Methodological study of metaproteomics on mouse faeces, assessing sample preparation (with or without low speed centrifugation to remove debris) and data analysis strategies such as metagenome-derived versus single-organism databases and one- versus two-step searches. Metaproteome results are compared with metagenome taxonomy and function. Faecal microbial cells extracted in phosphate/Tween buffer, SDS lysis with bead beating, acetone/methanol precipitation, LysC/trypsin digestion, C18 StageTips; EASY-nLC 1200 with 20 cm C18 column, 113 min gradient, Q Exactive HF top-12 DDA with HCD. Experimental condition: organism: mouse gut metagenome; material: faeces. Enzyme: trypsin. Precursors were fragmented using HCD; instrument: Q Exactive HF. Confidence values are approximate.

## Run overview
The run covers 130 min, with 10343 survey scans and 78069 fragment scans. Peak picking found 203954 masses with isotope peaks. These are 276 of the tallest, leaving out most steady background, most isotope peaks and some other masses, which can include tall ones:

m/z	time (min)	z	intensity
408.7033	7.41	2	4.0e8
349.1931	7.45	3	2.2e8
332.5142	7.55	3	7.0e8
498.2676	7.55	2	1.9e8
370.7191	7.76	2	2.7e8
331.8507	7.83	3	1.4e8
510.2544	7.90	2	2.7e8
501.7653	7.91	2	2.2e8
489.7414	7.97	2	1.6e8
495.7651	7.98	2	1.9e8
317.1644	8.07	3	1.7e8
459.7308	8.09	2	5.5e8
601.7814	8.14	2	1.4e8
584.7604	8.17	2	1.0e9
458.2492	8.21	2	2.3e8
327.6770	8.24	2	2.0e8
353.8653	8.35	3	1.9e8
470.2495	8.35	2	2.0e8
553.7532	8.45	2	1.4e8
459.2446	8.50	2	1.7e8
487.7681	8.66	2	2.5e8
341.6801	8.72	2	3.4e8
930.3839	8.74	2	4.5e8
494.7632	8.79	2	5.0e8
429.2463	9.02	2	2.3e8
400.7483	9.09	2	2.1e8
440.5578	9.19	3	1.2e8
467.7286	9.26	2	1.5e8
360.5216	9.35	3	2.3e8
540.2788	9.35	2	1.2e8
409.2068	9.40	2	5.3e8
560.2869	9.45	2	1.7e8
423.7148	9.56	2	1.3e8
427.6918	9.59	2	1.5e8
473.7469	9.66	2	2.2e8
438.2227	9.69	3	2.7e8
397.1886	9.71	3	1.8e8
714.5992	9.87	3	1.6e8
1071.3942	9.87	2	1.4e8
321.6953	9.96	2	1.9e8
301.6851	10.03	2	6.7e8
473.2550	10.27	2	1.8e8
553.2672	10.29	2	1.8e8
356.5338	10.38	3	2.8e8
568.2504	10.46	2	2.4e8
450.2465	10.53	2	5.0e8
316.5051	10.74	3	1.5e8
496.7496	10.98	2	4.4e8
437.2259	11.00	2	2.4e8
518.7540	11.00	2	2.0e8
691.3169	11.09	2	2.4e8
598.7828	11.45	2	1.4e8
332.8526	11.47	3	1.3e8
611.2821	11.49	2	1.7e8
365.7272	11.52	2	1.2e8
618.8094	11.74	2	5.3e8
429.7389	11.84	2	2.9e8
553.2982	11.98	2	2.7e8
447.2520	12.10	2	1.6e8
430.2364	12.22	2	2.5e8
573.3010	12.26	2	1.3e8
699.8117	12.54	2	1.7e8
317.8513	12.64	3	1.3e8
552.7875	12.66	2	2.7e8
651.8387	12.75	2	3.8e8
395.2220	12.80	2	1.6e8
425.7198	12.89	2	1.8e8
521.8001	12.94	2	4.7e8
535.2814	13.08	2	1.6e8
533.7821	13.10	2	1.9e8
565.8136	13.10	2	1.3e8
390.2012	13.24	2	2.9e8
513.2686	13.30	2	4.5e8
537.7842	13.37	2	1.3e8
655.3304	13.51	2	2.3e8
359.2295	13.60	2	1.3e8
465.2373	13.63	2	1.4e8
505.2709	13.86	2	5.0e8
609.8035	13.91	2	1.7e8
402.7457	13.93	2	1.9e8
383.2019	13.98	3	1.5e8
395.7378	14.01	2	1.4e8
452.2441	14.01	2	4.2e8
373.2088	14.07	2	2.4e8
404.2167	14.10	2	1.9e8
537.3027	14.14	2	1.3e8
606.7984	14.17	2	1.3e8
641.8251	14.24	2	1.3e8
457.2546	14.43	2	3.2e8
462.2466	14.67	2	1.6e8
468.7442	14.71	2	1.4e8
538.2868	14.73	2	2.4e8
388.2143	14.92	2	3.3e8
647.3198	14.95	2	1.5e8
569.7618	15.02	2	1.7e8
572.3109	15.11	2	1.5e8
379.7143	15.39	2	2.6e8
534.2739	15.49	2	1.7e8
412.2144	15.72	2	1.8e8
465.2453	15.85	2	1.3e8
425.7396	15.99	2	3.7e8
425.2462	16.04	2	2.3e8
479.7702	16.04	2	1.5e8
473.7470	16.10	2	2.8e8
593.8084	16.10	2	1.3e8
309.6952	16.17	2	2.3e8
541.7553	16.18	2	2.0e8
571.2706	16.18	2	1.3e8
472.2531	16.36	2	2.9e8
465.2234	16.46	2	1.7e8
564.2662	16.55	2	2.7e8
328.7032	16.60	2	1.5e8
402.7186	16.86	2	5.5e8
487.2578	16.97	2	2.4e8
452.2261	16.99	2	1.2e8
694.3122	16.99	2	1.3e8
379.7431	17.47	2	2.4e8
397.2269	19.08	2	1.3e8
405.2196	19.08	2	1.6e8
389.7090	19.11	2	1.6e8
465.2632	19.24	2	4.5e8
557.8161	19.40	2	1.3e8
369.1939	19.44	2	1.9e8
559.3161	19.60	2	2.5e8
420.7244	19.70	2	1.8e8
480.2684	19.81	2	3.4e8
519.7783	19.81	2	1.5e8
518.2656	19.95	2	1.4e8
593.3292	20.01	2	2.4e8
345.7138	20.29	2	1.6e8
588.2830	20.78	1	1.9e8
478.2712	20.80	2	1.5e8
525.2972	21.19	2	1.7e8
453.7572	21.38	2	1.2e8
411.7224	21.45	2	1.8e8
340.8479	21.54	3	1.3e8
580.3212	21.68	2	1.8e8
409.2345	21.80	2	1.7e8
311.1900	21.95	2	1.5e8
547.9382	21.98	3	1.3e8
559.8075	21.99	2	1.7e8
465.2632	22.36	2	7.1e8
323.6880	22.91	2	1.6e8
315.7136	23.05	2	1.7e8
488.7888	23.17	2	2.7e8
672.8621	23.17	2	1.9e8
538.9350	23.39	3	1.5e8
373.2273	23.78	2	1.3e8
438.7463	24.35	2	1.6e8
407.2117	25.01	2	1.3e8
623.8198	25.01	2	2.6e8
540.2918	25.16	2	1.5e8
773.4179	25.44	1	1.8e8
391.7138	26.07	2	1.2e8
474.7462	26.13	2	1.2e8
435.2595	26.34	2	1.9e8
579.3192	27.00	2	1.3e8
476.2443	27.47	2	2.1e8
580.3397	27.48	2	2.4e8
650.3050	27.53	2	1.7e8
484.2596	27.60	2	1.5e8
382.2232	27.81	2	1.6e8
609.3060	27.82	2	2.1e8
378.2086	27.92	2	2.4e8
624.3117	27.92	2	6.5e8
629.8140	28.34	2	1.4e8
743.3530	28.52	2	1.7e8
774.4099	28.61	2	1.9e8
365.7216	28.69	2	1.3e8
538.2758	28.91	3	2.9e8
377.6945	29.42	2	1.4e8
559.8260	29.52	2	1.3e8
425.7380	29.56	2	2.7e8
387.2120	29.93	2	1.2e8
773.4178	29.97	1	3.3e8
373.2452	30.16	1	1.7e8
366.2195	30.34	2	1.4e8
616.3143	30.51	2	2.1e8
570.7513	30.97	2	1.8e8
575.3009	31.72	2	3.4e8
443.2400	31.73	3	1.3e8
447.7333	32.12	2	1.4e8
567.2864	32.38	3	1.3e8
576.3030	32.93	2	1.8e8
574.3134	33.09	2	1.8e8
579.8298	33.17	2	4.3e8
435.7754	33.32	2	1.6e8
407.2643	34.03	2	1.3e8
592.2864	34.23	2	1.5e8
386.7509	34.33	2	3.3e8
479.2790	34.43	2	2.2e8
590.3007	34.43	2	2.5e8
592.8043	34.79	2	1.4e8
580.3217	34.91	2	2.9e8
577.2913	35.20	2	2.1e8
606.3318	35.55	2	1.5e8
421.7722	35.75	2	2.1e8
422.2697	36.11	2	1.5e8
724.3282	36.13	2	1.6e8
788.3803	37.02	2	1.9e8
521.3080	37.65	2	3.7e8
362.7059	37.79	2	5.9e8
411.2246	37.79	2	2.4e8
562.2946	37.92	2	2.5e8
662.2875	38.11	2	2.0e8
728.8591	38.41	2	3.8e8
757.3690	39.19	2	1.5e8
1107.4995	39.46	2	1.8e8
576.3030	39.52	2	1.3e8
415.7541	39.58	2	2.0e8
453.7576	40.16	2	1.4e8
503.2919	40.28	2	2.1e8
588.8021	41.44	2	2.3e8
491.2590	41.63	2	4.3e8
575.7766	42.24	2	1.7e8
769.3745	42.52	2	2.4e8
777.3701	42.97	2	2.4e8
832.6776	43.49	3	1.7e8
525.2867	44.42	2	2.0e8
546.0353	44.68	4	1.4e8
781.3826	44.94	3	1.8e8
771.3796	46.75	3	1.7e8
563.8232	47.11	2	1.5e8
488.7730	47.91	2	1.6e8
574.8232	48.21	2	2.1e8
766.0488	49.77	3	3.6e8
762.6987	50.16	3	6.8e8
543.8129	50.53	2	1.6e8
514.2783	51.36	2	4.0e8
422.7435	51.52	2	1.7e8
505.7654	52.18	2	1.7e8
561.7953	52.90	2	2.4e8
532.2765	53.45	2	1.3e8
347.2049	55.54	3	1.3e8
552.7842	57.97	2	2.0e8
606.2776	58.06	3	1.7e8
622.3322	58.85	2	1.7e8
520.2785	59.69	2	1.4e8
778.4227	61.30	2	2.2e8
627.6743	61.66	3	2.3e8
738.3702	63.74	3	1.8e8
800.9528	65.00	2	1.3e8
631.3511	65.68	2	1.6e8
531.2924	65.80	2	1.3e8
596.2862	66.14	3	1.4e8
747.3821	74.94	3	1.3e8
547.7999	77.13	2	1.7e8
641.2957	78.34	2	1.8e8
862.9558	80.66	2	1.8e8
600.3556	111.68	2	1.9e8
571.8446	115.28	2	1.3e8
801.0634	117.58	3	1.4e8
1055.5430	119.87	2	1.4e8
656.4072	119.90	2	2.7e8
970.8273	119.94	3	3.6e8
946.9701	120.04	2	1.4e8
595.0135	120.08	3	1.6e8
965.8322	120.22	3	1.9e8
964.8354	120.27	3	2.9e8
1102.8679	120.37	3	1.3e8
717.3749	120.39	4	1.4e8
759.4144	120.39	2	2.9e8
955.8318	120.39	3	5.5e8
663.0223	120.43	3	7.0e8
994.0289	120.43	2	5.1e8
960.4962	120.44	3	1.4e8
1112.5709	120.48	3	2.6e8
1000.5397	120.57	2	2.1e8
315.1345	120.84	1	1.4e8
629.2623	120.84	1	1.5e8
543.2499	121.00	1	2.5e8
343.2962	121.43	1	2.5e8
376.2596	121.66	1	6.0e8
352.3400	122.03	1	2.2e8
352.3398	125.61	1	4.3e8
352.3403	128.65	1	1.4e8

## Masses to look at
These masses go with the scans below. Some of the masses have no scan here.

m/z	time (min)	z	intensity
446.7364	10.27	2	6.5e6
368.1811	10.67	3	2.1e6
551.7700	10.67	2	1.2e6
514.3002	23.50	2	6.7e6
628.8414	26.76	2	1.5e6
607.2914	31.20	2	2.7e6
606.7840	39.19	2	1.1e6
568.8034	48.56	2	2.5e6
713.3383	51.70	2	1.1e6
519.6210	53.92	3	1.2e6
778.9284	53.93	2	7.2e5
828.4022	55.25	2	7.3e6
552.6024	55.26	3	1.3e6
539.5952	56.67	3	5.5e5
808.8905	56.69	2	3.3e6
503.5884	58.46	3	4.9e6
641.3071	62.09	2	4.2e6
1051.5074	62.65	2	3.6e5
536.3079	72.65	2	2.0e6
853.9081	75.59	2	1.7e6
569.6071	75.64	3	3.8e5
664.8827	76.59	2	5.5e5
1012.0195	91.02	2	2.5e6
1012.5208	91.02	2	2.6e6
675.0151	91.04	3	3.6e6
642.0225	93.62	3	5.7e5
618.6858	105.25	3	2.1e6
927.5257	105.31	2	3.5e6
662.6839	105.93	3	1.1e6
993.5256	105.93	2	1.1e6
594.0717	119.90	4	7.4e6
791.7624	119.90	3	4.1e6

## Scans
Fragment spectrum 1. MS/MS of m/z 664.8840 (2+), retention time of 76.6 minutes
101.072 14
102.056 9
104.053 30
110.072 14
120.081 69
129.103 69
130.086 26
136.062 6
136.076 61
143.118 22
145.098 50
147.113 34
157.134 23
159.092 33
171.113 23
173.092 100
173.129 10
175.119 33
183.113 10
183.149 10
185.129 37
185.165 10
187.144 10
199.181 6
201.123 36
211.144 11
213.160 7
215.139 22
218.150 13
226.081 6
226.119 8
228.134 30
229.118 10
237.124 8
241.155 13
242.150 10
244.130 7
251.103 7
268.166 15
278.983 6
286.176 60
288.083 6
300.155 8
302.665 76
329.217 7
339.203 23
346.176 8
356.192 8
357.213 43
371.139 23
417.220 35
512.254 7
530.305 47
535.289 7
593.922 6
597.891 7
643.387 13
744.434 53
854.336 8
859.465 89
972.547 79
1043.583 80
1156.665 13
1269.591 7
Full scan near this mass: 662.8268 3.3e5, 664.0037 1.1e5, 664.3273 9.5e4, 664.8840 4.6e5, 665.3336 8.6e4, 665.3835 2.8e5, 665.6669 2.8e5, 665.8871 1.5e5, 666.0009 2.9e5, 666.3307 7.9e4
Putative peptide: TAIAIDTIINQR
Confidence: 99%
Next best: none close
Identified fragments: immonium Q (101.072) | a2 (145.098) | internal-AI-CO (157.134) | b2 (173.092) | y1 (175.119) | internal-AI (185.129) | internal-TI-CO (187.144) | internal-ID-CO (201.123) | internal-TI (215.139) | internal-IN (228.134) | internal-ID (229.118) | b3-H2O (268.166) | b3 (286.176) | internal-AID (300.155) | a4 (329.217) | b4-H2O (339.203) | internal-INQ (356.192) | b4 (357.213) | y3 (417.220) | y4 (530.305) | y5 (643.387) | y6 (744.434) | y7 (859.465) | y8 (972.547) | y9 (1043.583) | y10 (1156.665)

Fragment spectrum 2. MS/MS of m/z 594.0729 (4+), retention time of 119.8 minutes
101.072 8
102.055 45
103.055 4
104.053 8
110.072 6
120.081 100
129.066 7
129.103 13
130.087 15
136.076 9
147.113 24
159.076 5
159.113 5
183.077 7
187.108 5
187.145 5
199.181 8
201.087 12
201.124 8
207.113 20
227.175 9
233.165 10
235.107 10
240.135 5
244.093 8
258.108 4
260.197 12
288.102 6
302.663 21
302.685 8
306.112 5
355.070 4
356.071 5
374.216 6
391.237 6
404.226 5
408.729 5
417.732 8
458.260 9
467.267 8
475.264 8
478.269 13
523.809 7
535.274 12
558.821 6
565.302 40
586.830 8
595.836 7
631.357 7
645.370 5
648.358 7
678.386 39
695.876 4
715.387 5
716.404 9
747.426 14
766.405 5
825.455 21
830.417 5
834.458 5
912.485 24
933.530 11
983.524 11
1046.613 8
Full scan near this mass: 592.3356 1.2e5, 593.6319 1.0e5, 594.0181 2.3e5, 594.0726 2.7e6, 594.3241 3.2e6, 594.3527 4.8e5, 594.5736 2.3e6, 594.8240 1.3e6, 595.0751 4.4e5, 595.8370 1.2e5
Putative peptide: RPSGHLVSVLSGAEASFLSSMIK
Confidence: 99%
Next best: none close
Identified fragments: internal-GA-CO (101.072) | immonium E (102.055) | immonium M (104.053) | immonium H (110.072) | immonium F (120.081) | internal-GA (129.066) | y1-H2O (129.103) | y1-NH3 (130.087) | y1 (147.113) | internal-AS (159.076) | internal-VS-CO (159.113) | internal-AE-H2O (183.077) | internal-VS (187.108) | internal-AE (201.087) | internal-LS (201.124) | internal-SF-CO (207.113) | internal-SF (235.107) | internal-GAE (258.108) | y2 (260.197) | internal-SSM-H2O (288.102) | internal-SSM (306.112) | b7^2 (374.216) | y3 (391.237) | y7-H2O^2 (404.226) | b8-H2O^2 (408.729) | b8^2 (417.732) | b9-H2O^2 (458.260) | b9^2 (467.267) | y4 (478.269) | b10^2 (523.809) | b5 (535.274) | y5 (565.302) | b12-H2O^2 (586.830) | b12^2 (595.836) | b13^2 (631.357) | b6 (648.358) | y6 (678.386) | b14^2 (695.876) | b7 (747.426) | y7 (825.455) | b8 (834.458) | y8 (912.485) | b9 (933.530) | y9 (983.524) | b10 (1046.613)

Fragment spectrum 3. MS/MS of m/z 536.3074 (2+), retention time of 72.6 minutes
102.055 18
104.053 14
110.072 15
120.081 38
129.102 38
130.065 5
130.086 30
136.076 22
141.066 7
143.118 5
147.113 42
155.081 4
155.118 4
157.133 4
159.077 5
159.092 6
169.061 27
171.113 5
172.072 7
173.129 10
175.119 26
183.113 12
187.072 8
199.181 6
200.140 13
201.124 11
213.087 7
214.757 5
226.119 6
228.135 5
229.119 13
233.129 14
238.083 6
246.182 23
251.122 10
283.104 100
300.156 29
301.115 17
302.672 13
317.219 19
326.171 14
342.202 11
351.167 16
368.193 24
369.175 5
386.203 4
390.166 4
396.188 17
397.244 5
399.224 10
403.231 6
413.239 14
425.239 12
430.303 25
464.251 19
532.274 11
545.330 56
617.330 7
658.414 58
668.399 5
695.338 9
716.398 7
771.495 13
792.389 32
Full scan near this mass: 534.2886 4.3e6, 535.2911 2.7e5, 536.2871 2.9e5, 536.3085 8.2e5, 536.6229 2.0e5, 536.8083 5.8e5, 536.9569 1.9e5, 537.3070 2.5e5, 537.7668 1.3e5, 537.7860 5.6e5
Putative peptide: EGNLLDLAVK
Confidence: 99%
Next best: none close
Identified fragments: a1 (102.055) | y1-H2O (129.102) | y1-NH3 (130.086) | internal-AV-CO (143.118) | y1 (147.113) | a2 (159.077) | b2-H2O (169.061) | internal-AV (171.113) | internal-GN (172.072) | b2 (187.072) | internal-NL-CO (200.140) | internal-LD-CO (201.124) | internal-NL (228.135) | internal-LD (229.119) | y2 (246.182) | b3-H2O (283.104) | internal-DLA (300.156) | b3 (301.115) | y3 (317.219) | internal-LLD (342.202) | b4-H2O (396.188) | internal-DLAV (399.224) | internal-LDLA (413.239) | y4 (430.303) | y5 (545.330) | y6 (658.414) | y7 (771.495)

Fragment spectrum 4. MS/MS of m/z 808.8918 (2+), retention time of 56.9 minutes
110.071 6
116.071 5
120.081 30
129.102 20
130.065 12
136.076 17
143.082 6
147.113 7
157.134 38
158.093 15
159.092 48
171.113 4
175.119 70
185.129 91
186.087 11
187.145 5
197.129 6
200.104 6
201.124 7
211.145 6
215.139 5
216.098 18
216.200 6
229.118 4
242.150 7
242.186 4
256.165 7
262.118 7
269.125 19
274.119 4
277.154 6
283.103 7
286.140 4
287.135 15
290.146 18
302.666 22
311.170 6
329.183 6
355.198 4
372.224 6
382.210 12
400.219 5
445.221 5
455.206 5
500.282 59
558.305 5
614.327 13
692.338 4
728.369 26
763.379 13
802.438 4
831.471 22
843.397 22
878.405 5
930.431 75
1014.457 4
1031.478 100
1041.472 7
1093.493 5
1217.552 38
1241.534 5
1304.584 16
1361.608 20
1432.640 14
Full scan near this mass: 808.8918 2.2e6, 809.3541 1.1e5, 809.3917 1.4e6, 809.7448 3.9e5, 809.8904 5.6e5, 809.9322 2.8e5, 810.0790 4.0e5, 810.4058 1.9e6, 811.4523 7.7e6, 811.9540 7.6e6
Putative peptide: IAAGSWTSDNNPLDR
Confidence: 99%
Next best: none close
Identified fragments: internal-AA (143.082) | a2 (157.134) | y1-NH3 (158.093) | immonium W (159.092) | y1 (175.119) | b2 (185.129) | internal-AAG (200.104) | internal-LD-CO (201.124) | internal-PL (211.145) | internal-AGS (216.098) | internal-LD (229.118) | b3 (256.165) | internal-SW (274.119) | internal-AAGS (287.135) | y2 (290.146) | a5 (372.224) | b5-H2O (382.210) | b5 (400.219) | y4 (500.282) | y5 (614.327) | y6 (728.369) | y7 (843.397) | y8 (930.431) | y9-NH3 (1014.457) | y9 (1031.478) | y10 (1217.552) | y11 (1304.584) | y12 (1361.608) | y13 (1432.640)

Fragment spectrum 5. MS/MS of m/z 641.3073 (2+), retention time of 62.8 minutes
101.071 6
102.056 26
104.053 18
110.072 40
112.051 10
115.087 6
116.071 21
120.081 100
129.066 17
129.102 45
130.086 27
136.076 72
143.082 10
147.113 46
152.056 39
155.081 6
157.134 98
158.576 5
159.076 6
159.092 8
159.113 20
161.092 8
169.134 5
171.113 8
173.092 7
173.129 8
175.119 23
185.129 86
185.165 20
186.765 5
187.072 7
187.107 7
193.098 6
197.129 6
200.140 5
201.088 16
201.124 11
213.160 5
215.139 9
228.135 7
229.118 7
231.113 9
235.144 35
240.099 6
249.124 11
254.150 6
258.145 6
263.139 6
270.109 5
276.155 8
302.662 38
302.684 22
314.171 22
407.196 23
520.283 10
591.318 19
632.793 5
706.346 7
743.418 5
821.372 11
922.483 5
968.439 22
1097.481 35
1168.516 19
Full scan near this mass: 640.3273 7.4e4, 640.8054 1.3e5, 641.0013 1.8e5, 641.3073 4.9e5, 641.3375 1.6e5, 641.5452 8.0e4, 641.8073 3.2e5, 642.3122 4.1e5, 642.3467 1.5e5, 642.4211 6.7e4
Putative peptide: IAEFDDALMEK
Confidence: 99%
Next best: none close
Identified fragments: immonium E (102.056) | immonium M (104.053) | immonium F (120.081) | y1-H2O (129.102) | y1-NH3 (130.086) | y1 (147.113) | a2 (157.134) | internal-DA-CO (159.076) | internal-AE-CO (173.092) | b2 (185.129) | internal-DA (187.072) | internal-AE (201.088) | y2-H2O (258.145) | y2 (276.155) | b3 (314.171) | y3 (407.196) | y4 (520.283) | y5 (591.318) | precursor-NH3^2 (632.793) | y6 (706.346) | y7 (821.372) | y8 (968.439) | y9 (1097.481) | y10 (1168.516)

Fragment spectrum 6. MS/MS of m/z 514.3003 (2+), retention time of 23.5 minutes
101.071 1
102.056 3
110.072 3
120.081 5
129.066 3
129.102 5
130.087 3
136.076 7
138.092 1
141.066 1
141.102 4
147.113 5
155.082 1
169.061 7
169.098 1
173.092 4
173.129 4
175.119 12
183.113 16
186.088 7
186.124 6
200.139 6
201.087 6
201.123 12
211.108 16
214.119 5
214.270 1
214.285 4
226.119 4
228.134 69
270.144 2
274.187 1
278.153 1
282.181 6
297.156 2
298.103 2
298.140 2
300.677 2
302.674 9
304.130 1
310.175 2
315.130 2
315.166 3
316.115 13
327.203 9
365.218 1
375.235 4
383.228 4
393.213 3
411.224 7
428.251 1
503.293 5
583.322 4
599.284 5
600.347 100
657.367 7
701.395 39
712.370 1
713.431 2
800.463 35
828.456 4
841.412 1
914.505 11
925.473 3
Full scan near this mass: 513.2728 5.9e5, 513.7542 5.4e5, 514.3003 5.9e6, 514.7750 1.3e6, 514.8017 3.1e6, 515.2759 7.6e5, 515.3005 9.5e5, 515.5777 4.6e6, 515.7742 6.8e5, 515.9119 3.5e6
Putative peptide: LNVTPQTVR
Confidence: 99%
Next best: none close
Identified fragments: immonium Q (101.071) | internal-VT-CO (173.129) | y1 (175.119) | internal-VT-H2O (183.113) | internal-NV-CO (186.124) | a2 (200.139) | internal-VT (201.123) | b2-NH3 (211.108) | internal-NV (214.119) | internal-PQ (226.119) | b2 (228.134) | y2 (274.187) | internal-NVT-H2O (297.156) | y5^2 (300.677) | b3-NH3 (310.175) | internal-NVT (315.166) | b3 (327.203) | y3 (375.235) | b4-NH3 (411.224) | b4 (428.251) | y4 (503.293) | y5-NH3 (583.322) | y5 (600.347) | y6 (701.395) | y7 (800.463) | y8 (914.505)

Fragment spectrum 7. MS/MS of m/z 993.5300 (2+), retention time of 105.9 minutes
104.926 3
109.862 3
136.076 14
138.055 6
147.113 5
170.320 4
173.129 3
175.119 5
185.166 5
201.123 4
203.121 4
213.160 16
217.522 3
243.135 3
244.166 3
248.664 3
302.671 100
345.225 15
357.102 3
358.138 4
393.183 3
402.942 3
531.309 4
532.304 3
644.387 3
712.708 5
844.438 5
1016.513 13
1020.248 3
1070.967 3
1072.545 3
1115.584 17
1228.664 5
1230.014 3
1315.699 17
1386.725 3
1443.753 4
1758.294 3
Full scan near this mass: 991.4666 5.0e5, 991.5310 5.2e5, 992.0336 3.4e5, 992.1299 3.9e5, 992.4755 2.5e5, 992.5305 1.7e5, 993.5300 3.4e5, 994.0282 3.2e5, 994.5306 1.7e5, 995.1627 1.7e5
Putative peptide: VLTDNGASIVNEEIWGLR
Confidence: 90%
Next best: none close
Identified fragments: y1 (175.119) | a2 (185.166) | b2 (213.160) | y3 (345.225) | internal-DNGA (358.138) | y4 (531.309) | y5 (644.387) | y8 (1016.513) | y9 (1115.584) | y10 (1228.664) | y11 (1315.699) | y12 (1386.725) | y13 (1443.753)

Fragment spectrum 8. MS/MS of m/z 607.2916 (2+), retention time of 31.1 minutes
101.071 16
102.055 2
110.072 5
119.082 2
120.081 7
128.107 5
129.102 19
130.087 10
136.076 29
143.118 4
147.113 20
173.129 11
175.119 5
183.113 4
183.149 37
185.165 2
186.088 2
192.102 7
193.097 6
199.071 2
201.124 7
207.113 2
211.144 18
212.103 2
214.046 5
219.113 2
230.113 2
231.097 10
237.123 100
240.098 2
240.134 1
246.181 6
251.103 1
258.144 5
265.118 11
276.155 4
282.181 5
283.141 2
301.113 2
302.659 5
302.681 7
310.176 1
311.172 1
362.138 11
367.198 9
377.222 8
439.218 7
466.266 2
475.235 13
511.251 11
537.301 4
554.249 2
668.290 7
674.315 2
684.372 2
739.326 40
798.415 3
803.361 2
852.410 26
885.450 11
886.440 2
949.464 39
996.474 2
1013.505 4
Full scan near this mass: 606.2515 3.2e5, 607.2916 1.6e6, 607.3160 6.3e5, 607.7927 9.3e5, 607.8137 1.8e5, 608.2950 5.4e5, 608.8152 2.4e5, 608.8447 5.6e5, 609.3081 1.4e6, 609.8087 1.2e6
Putative peptide: unknown

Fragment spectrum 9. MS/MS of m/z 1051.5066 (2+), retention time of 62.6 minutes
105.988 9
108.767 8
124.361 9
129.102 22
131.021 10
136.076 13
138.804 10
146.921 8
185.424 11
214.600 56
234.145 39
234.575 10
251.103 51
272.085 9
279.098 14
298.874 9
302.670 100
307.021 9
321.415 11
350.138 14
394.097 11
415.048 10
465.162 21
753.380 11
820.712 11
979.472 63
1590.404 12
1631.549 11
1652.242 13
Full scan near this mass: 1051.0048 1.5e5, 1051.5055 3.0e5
Putative peptide: DYADIESSKLPEYQIDSK picked at isotope +1
Confidence: 90%
Next best: none close
Identified fragments: y1-H2O (129.102) | immonium Y (136.076) | y2 (234.145) | a2 (251.103) | b2 (279.098) | b3 (350.138) | b4 (465.162) | y6 (753.380) | y8 (979.472)

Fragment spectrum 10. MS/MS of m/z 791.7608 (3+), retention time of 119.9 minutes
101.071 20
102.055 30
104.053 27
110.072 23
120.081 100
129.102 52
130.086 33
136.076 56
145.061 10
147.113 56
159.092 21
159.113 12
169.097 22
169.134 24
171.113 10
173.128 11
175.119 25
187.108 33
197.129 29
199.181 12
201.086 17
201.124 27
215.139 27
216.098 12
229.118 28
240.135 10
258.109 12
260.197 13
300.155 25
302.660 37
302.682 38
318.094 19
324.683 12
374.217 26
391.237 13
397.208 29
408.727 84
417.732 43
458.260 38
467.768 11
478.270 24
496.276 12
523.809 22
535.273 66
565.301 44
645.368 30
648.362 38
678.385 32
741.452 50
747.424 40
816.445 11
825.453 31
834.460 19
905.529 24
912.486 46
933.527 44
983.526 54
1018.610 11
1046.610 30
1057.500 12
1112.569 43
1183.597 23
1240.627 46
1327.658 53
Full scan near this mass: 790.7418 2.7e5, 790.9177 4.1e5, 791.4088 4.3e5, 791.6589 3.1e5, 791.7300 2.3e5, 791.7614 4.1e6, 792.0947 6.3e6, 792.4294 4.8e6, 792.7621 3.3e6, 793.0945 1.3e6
The same neutral mass as scan 2, in a different charge state and at about the same time. Recurring here: scan 2's y2, y3, y4, y5, y6, y7, y8 and y9.
Putative peptide: RPSGHLVSVLSGAEASFLSSMIK
Confidence: 99%
Next best: none close
Identified fragments: immonium E (102.055) | immonium M (104.053) | immonium H (110.072) | immonium F (120.081) | y1-H2O (129.102) | y1-NH3 (130.086) | internal-SG (145.061) | y1 (147.113) | internal-VS-CO (159.113) | internal-VS-H2O (169.097) | internal-LS-CO (173.128) | internal-VS (187.108) | internal-AE (201.086) | internal-LS (201.124) | internal-SGA (216.098) | internal-GAE (258.109) | y2 (260.197) | b6^2 (324.683) | b7^2 (374.217) | y3 (391.237) | b8-H2O^2 (408.727) | b8^2 (417.732) | b9-H2O^2 (458.260) | y4 (478.270) | b10^2 (523.809) | b5 (535.273) | y5 (565.301) | b6 (648.362) | y6 (678.385) | b7 (747.424) | b8-H2O (816.445) | y7 (825.453) | b8 (834.460) | a9 (905.529) | y8 (912.486) | b9 (933.527) | y9 (983.526) | a10 (1018.610) | b10 (1046.610) | y10 (1112.569) | y11 (1183.597) | y12 (1240.627) | y13 (1327.658)

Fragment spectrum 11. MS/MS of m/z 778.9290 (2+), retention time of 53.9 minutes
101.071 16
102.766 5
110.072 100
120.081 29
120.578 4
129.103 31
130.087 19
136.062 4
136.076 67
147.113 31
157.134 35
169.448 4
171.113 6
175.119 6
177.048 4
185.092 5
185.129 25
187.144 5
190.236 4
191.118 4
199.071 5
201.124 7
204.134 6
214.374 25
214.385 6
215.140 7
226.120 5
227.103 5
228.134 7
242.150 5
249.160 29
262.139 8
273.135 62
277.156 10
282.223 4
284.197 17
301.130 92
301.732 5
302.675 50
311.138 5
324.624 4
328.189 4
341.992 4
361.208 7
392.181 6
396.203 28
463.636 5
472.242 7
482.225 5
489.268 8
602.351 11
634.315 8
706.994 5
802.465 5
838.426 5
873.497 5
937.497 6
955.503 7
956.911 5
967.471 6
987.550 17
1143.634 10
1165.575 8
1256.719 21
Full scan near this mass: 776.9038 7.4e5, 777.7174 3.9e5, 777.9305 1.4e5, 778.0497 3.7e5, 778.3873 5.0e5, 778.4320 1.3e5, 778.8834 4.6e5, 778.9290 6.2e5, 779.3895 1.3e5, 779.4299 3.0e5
Putative peptide: HYLGVNATVLQVDK
Confidence: 99%
Next best: none close
Identified fragments: immonium Q (101.071) | immonium H (110.072) | y1-H2O (129.103) | y1-NH3 (130.087) | immonium Y (136.076) | y1 (147.113) | internal-LG (171.113) | internal-TV (201.124) | internal-QV (228.134) | internal-LQ (242.150) | internal-YL-CO (249.160) | y2 (262.139) | a2 (273.135) | internal-YL (277.156) | b2 (301.130) | y3 (361.208) | b3-H2O (396.203) | y4-NH3 (472.242) | y4 (489.268) | y5 (602.351) | y7 (802.465) | b8-H2O (838.426) | y8 (873.497) | b9-H2O (937.497) | b9 (955.503) | y9 (987.550) | y11 (1143.634) | y12 (1256.719)

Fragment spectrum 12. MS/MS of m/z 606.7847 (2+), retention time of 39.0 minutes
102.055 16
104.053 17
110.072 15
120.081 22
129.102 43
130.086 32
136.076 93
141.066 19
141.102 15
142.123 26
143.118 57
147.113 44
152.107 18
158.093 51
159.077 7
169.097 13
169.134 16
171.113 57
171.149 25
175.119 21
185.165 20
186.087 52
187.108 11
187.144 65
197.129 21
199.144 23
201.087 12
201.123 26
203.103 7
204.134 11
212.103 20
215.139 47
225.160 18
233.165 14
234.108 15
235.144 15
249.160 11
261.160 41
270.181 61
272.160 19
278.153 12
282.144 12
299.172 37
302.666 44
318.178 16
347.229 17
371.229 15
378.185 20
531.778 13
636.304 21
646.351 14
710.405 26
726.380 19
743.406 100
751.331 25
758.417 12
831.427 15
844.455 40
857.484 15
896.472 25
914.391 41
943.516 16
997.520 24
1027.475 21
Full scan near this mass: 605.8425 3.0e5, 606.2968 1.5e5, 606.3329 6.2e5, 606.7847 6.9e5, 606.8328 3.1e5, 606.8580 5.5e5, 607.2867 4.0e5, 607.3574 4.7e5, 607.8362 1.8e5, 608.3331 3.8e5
Putative peptide: NALYDTADAMK
Confidence: 99%
Next best: none close
Identified fragments: immonium M (104.053) | y1-H2O (129.102) | y1-NH3 (130.086) | immonium Y (136.076) | y1 (147.113) | a2 (158.093) | b2 (186.087) | y2 (278.153) | b3-NH3 (282.144) | b3 (299.172) | y6 (636.304) | y7 (751.331) | y8 (914.391) | y9 (1027.475)

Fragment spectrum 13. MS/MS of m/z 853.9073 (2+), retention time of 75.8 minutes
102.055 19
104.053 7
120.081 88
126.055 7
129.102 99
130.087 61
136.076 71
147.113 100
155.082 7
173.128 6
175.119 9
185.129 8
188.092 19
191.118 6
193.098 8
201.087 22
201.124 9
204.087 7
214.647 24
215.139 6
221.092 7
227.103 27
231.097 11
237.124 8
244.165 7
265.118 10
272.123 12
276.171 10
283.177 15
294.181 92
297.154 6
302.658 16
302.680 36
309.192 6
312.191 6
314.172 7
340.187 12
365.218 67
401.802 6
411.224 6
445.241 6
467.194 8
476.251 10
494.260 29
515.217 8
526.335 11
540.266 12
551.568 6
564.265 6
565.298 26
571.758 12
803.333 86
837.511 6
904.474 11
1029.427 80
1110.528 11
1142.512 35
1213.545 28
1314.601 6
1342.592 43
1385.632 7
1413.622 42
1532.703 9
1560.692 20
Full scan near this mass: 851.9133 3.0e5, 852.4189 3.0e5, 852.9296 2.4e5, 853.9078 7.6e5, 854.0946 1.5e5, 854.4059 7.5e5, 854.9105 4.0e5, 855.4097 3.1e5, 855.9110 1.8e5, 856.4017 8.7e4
Putative peptide: [Gln->pyro-Glu]-QADREGYPEIAEAFK
Confidence: 99%
Next best: none close
Identified fragments: immonium E (102.055) | immonium F (120.081) | y1-H2O (129.102) | y1-NH3 (130.087) | immonium Y (136.076) | y1 (147.113) | a2 (155.082) | internal-IA (185.129) | internal-GY-CO (193.098) | internal-AE (201.087) | internal-GY (221.092) | internal-PE (227.103) | internal-AEA (272.123) | y2-H2O (276.171) | y2 (294.181) | internal-EIA (314.172) | internal-PEI (340.187) | y3 (365.218) | internal-PEIA (411.224) | y4-H2O (476.251) | y4 (494.260) | b9^2 (515.217) | internal-PEIAE (540.266) | y5 (565.298) | b10^2 (571.758) | b7 (803.333) | y8 (904.474) | b9 (1029.427) | b10 (1142.512) | b11 (1213.545) | a12 (1314.601) | b12 (1342.592) | a13 (1385.632) | b13 (1413.622) | a14 (1532.703) | b14 (1560.692)

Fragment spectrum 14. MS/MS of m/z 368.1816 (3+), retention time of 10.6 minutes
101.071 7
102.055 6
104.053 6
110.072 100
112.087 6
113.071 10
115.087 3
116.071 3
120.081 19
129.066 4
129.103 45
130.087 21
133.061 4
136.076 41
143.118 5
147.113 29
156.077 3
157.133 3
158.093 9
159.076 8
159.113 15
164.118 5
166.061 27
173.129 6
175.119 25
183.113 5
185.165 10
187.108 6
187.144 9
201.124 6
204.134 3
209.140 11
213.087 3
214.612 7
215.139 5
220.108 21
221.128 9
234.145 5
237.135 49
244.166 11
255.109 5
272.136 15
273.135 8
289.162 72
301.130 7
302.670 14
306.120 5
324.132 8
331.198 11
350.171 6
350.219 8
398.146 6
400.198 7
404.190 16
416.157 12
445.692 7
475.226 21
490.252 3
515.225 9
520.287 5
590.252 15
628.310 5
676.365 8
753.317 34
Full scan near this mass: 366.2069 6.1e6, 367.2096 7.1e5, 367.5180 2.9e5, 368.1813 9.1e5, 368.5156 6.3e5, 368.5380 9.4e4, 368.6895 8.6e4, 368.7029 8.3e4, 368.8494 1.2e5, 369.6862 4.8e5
Putative peptide: LVHYDADNR
Confidence: 99%
Next best: none close
Identified fragments: immonium H (110.072) | immonium R-NH3 (112.087) | immonium Y (136.076) | y1-NH3 (158.093) | y1 (175.119) | a2 (185.165) | internal-VH-CO (209.140) | internal-VH (237.135) | y2-NH3 (272.136) | internal-HY-CO (273.135) | y2 (289.162) | internal-HY (301.130) | b3 (350.219) | internal-VHY (400.198) | y3 (404.190) | internal-HYD (416.157) | y7^2 (445.692) | y4 (475.226) | internal-VHYD (515.225) | y5 (590.252) | b5 (628.310) | y6 (753.317)

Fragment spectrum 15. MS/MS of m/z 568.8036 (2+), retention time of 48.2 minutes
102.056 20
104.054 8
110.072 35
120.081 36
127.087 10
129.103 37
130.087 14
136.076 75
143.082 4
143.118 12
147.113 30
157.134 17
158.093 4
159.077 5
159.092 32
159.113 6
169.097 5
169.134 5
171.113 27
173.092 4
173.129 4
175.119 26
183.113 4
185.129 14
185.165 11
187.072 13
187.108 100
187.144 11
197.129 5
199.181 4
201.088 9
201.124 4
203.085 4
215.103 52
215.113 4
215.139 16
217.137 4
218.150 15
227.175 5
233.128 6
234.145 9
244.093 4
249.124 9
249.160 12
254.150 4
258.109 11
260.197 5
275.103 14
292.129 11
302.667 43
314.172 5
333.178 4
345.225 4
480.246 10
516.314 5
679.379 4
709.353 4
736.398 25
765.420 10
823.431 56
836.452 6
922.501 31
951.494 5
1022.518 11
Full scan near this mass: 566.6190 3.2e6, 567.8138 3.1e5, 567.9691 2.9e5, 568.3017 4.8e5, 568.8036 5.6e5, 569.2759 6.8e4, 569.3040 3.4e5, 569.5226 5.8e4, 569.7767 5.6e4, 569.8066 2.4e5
Putative peptide: DVVSGYVLER
Confidence: 99%
Next best: none close
Identified fragments: immonium E (102.056) | immonium Y (136.076) | y1-NH3 (158.093) | y1 (175.119) | a2 (187.108) | b2 (215.103) | b3 (314.172) | y4 (516.314) | y5 (679.379) | y6 (736.398) | y7 (823.431) | y8 (922.501)

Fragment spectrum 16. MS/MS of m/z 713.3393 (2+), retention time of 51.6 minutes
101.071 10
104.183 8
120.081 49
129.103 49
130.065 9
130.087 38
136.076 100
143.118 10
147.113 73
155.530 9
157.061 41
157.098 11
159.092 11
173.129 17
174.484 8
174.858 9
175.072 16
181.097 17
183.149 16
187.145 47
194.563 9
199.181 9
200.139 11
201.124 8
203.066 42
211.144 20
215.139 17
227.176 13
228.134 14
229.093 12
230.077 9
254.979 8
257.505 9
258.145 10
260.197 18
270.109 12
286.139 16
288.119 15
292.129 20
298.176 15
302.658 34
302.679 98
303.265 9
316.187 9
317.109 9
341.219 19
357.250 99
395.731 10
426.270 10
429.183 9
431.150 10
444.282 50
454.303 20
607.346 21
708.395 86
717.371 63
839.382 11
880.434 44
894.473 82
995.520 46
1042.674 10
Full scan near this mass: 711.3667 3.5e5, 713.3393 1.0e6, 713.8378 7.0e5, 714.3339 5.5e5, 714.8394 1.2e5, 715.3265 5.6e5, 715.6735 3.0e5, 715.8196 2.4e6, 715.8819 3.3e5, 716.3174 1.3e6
Putative peptide: SDNNTWTYSPIK
Confidence: 99%
Next best: none close
Identified fragments: y1-H2O (129.103) | y1-NH3 (130.087) | immonium Y (136.076) | y1 (147.113) | immonium W (159.092) | a2 (175.072) | internal-PI-CO (183.149) | b2 (203.066) | internal-PI (211.144) | internal-NN (229.093) | internal-DN (230.077) | y2 (260.197) | internal-SPI (298.176) | b3 (317.109) | y3 (357.250) | y4-H2O (426.270) | b4 (431.150) | y4 (444.282) | y5 (607.346) | y6 (708.395) | y7 (894.473) | y8 (995.520)

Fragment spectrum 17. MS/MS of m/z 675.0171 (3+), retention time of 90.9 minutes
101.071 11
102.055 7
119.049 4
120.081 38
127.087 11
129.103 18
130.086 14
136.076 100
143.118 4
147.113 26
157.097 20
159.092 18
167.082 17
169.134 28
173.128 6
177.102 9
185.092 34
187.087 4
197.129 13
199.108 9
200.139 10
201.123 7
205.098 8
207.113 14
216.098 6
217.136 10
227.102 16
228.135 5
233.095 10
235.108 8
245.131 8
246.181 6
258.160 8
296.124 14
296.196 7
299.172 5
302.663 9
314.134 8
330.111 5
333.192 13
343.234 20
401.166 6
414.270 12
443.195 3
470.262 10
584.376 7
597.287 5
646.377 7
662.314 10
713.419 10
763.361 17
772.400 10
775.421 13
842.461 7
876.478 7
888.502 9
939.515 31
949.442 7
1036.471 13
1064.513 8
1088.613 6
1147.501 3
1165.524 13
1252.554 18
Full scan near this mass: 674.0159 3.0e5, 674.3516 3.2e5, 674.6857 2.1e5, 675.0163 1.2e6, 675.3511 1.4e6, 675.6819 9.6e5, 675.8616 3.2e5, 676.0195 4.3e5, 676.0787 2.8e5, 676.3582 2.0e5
Putative peptide: LMGVSSFAQYPEEGIAPVK
Confidence: 99%
Next best: none close
Identified fragments: immonium Q (101.071) | immonium E (102.055) | immonium F (120.081) | y1-H2O (129.103) | y1-NH3 (130.086) | immonium Y (136.076) | y1 (147.113) | a2 (217.136) | b2 (245.131) | y2 (246.181) | y3 (343.234) | y4 (414.270) | y9^2 (470.262) | y6 (584.376) | internal-PEEGIA (597.287) | y7 (713.419) | y8 (842.461) | y9 (939.515)

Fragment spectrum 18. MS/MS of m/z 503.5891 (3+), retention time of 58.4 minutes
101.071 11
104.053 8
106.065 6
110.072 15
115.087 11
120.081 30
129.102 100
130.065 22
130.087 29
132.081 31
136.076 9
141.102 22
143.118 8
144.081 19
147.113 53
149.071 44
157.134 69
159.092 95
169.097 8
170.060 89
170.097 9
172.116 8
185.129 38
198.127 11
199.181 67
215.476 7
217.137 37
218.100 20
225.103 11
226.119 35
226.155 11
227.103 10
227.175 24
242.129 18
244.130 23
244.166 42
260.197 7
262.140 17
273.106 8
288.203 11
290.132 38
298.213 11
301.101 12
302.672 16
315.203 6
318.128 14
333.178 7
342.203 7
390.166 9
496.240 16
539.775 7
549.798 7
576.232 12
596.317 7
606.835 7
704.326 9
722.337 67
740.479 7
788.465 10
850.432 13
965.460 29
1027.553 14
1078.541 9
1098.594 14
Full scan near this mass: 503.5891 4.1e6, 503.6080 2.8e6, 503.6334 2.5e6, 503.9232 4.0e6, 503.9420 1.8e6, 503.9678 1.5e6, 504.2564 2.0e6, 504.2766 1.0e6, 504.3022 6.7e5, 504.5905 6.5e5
Putative peptide: WMLIDKPEYADK
Confidence: 99%
Next best: none close
Identified fragments: immonium M (104.053) | y1-H2O (129.102) | y1-NH3 (130.087) | immonium Y (136.076) | y1 (147.113) | immonium W (159.092) | y2-H2O (244.130) | y2 (262.140) | a2 (290.132) | b2 (318.128) | y3 (333.178) | internal-LID (342.203) | internal-PEY (390.166) | y4 (496.240) | y9^2 (539.775) | internal-PEYAD (576.232) | y10^2 (596.317) | y6-H2O (704.326) | y6 (722.337) | y7 (850.432) | y8 (965.460) | y9 (1078.541)

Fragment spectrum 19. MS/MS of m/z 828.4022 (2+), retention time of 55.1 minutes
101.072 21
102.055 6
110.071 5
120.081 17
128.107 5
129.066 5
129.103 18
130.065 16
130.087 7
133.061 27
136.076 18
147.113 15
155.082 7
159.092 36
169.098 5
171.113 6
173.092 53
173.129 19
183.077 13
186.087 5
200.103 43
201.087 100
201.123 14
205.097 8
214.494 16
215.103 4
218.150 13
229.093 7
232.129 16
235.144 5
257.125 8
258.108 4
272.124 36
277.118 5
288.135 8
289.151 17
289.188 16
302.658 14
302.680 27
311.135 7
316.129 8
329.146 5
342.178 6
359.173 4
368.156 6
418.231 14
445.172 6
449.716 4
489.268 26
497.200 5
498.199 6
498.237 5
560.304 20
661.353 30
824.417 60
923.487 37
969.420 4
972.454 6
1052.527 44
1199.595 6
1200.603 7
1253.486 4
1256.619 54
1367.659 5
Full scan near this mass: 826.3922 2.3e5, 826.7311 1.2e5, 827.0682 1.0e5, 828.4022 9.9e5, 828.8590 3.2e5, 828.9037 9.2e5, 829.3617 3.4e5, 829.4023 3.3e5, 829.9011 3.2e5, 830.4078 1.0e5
Putative peptide: AEAQGFEVFSTAEAAK
Confidence: 99%
Next best: none close
Identified fragments: immonium Q (101.072) | immonium E (102.055) | immonium F (120.081) | y1-H2O (129.103) | y1-NH3 (130.087) | y1 (147.113) | a2 (173.092) | b2-H2O (183.077) | internal-QG (186.087) | internal-AQ (200.103) | b2 (201.087) | y2-NH3 (201.123) | internal-GF (205.097) | y2 (218.150) | internal-AQG (257.125) | b3 (272.124) | internal-FE (277.118) | y3 (289.188) | internal-EAQ-H2O (311.135) | internal-EAQ (329.146) | y4 (418.231) | y5 (489.268) | y8 (824.417) | y9 (923.487) | y10 (1052.527) | y11 (1199.595) | y11 13C (1200.603) | y12 (1256.619) | y13-NH3 (1367.659)

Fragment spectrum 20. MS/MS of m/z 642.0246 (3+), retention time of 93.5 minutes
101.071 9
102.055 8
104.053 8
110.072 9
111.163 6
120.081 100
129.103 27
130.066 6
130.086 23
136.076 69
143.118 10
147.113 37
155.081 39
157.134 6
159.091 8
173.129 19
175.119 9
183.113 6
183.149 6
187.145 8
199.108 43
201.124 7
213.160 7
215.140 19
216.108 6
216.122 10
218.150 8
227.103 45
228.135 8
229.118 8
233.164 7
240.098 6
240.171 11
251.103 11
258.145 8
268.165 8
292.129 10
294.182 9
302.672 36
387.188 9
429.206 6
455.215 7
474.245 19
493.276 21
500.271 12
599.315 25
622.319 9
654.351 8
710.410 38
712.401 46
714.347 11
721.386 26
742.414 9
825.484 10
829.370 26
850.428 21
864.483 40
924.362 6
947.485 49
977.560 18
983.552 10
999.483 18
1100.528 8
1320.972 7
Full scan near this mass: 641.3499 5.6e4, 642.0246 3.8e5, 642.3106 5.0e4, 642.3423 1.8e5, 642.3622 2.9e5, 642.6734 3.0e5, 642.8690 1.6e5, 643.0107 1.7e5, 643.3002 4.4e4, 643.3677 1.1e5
Putative peptide: KEEIPLPGLPEVEFQAK
Confidence: 90%
Next best: none close
Identified fragments: immonium Q (101.071) | immonium E (102.055) | immonium F (120.081) | y1-H2O (129.103) | y1-NH3 (130.086) | y1 (147.113) | internal-PG (155.081) | internal-PE-CO (199.108) | y2-NH3 (201.124) | y2 (218.150) | internal-PE (227.103) | internal-EV (229.118) | b2 (258.145) | internal-LPG (268.165) | b3 (387.188) | internal-PEVE (455.215) | y8^2 (474.245) | y4 (493.276) | b4 (500.271) | y11-NH3^2 (599.315) | y5 (622.319) | b6 (710.410) | y6 (721.386) | y7 (850.428) | b8 (864.483) | y8 (947.485) | b9 (977.560)

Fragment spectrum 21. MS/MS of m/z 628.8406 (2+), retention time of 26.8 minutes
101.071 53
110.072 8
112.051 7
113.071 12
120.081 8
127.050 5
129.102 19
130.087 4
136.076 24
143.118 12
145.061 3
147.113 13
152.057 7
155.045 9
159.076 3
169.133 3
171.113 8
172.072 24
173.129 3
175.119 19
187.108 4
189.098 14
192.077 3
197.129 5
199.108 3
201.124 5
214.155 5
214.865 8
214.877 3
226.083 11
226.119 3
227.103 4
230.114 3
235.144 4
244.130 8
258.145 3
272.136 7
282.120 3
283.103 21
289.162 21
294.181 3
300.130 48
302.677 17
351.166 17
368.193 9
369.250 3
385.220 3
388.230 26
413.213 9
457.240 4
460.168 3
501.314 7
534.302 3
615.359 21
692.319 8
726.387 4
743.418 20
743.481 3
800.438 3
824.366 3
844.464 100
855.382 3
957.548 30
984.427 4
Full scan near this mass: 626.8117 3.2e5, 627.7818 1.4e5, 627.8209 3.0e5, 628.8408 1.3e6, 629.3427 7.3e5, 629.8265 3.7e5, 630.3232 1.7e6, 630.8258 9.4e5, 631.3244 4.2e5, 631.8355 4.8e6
Putative peptide: GNQITQNIVNR
Confidence: 99%
Next best: none close
Identified fragments: immonium Q (101.071) | b2-NH3 (155.045) | b2 (172.072) | y1 (175.119) | internal-TQ (230.114) | a3 (272.136) | b3-H2O (282.120) | b3-NH3 (283.103) | y2 (289.162) | b3 (300.130) | a4 (385.220) | y3 (388.230) | b4 (413.213) | internal-NQIT (457.240) | y4 (501.314) | y9-H2O^2 (534.302) | y5 (615.359) | y6-NH3 (726.387) | y6 (743.418) | y7 (844.464) | y8 (957.548)

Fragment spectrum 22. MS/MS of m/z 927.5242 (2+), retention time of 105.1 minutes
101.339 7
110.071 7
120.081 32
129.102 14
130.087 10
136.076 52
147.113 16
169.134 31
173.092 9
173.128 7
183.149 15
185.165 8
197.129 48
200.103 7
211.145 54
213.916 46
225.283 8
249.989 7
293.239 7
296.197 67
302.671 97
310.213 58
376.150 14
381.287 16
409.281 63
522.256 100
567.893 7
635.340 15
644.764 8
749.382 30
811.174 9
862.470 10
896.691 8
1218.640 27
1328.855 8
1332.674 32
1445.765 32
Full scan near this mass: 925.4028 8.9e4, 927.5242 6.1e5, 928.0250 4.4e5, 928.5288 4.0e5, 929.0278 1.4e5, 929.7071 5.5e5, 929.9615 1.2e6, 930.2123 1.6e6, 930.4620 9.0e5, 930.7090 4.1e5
Putative peptide: IPVVLNGGEIINLPYDK
Confidence: 99%
Next best: none close
Identified fragments: y1-H2O (129.102) | y1-NH3 (130.087) | immonium Y (136.076) | y1 (147.113) | internal-PV-CO (169.134) | a2 (183.149) | internal-PV (197.129) | b2 (211.145) | internal-PVV (296.197) | b3 (310.213) | internal-PYD (376.150) | a4 (381.287) | b4 (409.281) | y4 (522.256) | y5 (635.340) | y6 (749.382) | y7 (862.470) | y11 (1218.640) | y12 (1332.674) | y13 (1445.765)

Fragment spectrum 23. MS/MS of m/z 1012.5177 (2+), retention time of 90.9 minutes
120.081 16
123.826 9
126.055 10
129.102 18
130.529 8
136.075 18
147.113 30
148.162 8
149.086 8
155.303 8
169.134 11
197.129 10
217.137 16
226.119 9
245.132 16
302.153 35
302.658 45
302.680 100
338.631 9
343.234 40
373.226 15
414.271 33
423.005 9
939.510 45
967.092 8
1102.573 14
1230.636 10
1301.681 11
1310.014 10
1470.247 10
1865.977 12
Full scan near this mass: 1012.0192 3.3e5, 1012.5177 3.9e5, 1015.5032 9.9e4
Putative peptide: LMGVSSFAQYPEEGIAPVK picked at isotope +1
Confidence: 99%
Next best: none close
Identified fragments: immonium F (120.081) | y1-H2O (129.102) | immonium Y (136.075) | y1 (147.113) | internal-PV-CO (169.134) | internal-PV (197.129) | a2 (217.137) | b2 (245.132) | b3 (302.153) | y3 (343.234) | y4 (414.271) | y9 (939.510) | y10 (1102.573) | y11 (1230.636) | y12 (1301.681)

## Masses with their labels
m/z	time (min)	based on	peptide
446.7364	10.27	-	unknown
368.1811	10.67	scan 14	LVHYDADNR
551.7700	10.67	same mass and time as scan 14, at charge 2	LVHYDADNR
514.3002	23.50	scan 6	LNVTPQTVR
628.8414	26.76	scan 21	GNQITQNIVNR
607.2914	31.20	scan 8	unknown
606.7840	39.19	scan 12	NALYDTADAMK
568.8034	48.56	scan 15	DVVSGYVLER
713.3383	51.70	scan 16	SDNNTWTYSPIK
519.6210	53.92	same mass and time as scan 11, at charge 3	HYLGVNATVLQVDK
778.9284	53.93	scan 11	HYLGVNATVLQVDK
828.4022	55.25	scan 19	AEAQGFEVFSTAEAAK
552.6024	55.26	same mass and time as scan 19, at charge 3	AEAQGFEVFSTAEAAK
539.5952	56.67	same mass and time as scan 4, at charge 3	IAAGSWTSDNNPLDR
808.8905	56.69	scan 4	IAAGSWTSDNNPLDR
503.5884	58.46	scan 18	WMLIDKPEYADK
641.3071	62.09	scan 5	IAEFDDALMEK
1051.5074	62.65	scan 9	DYADIESSKLPEYQIDSK picked at isotope +1
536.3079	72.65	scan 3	EGNLLDLAVK
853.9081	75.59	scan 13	[Gln->pyro-Glu]-QADREGYPEIAEAFK
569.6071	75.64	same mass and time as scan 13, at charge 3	[Gln->pyro-Glu]-QADREGYPEIAEAFK
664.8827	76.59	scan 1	TAIAIDTIINQR
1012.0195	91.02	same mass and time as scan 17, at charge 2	LMGVSSFAQYPEEGIAPVK
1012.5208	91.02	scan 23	LMGVSSFAQYPEEGIAPVK picked at isotope +1
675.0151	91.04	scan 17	LMGVSSFAQYPEEGIAPVK
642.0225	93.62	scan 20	KEEIPLPGLPEVEFQAK
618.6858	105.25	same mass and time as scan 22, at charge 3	IPVVLNGGEIINLPYDK
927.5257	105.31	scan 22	IPVVLNGGEIINLPYDK
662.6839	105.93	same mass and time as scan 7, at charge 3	VLTDNGASIVNEEIWGLR
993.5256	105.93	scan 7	VLTDNGASIVNEEIWGLR
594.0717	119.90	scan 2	RPSGHLVSVLSGAEASFLSSMIK
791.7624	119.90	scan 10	RPSGHLVSVLSGAEASFLSSMIK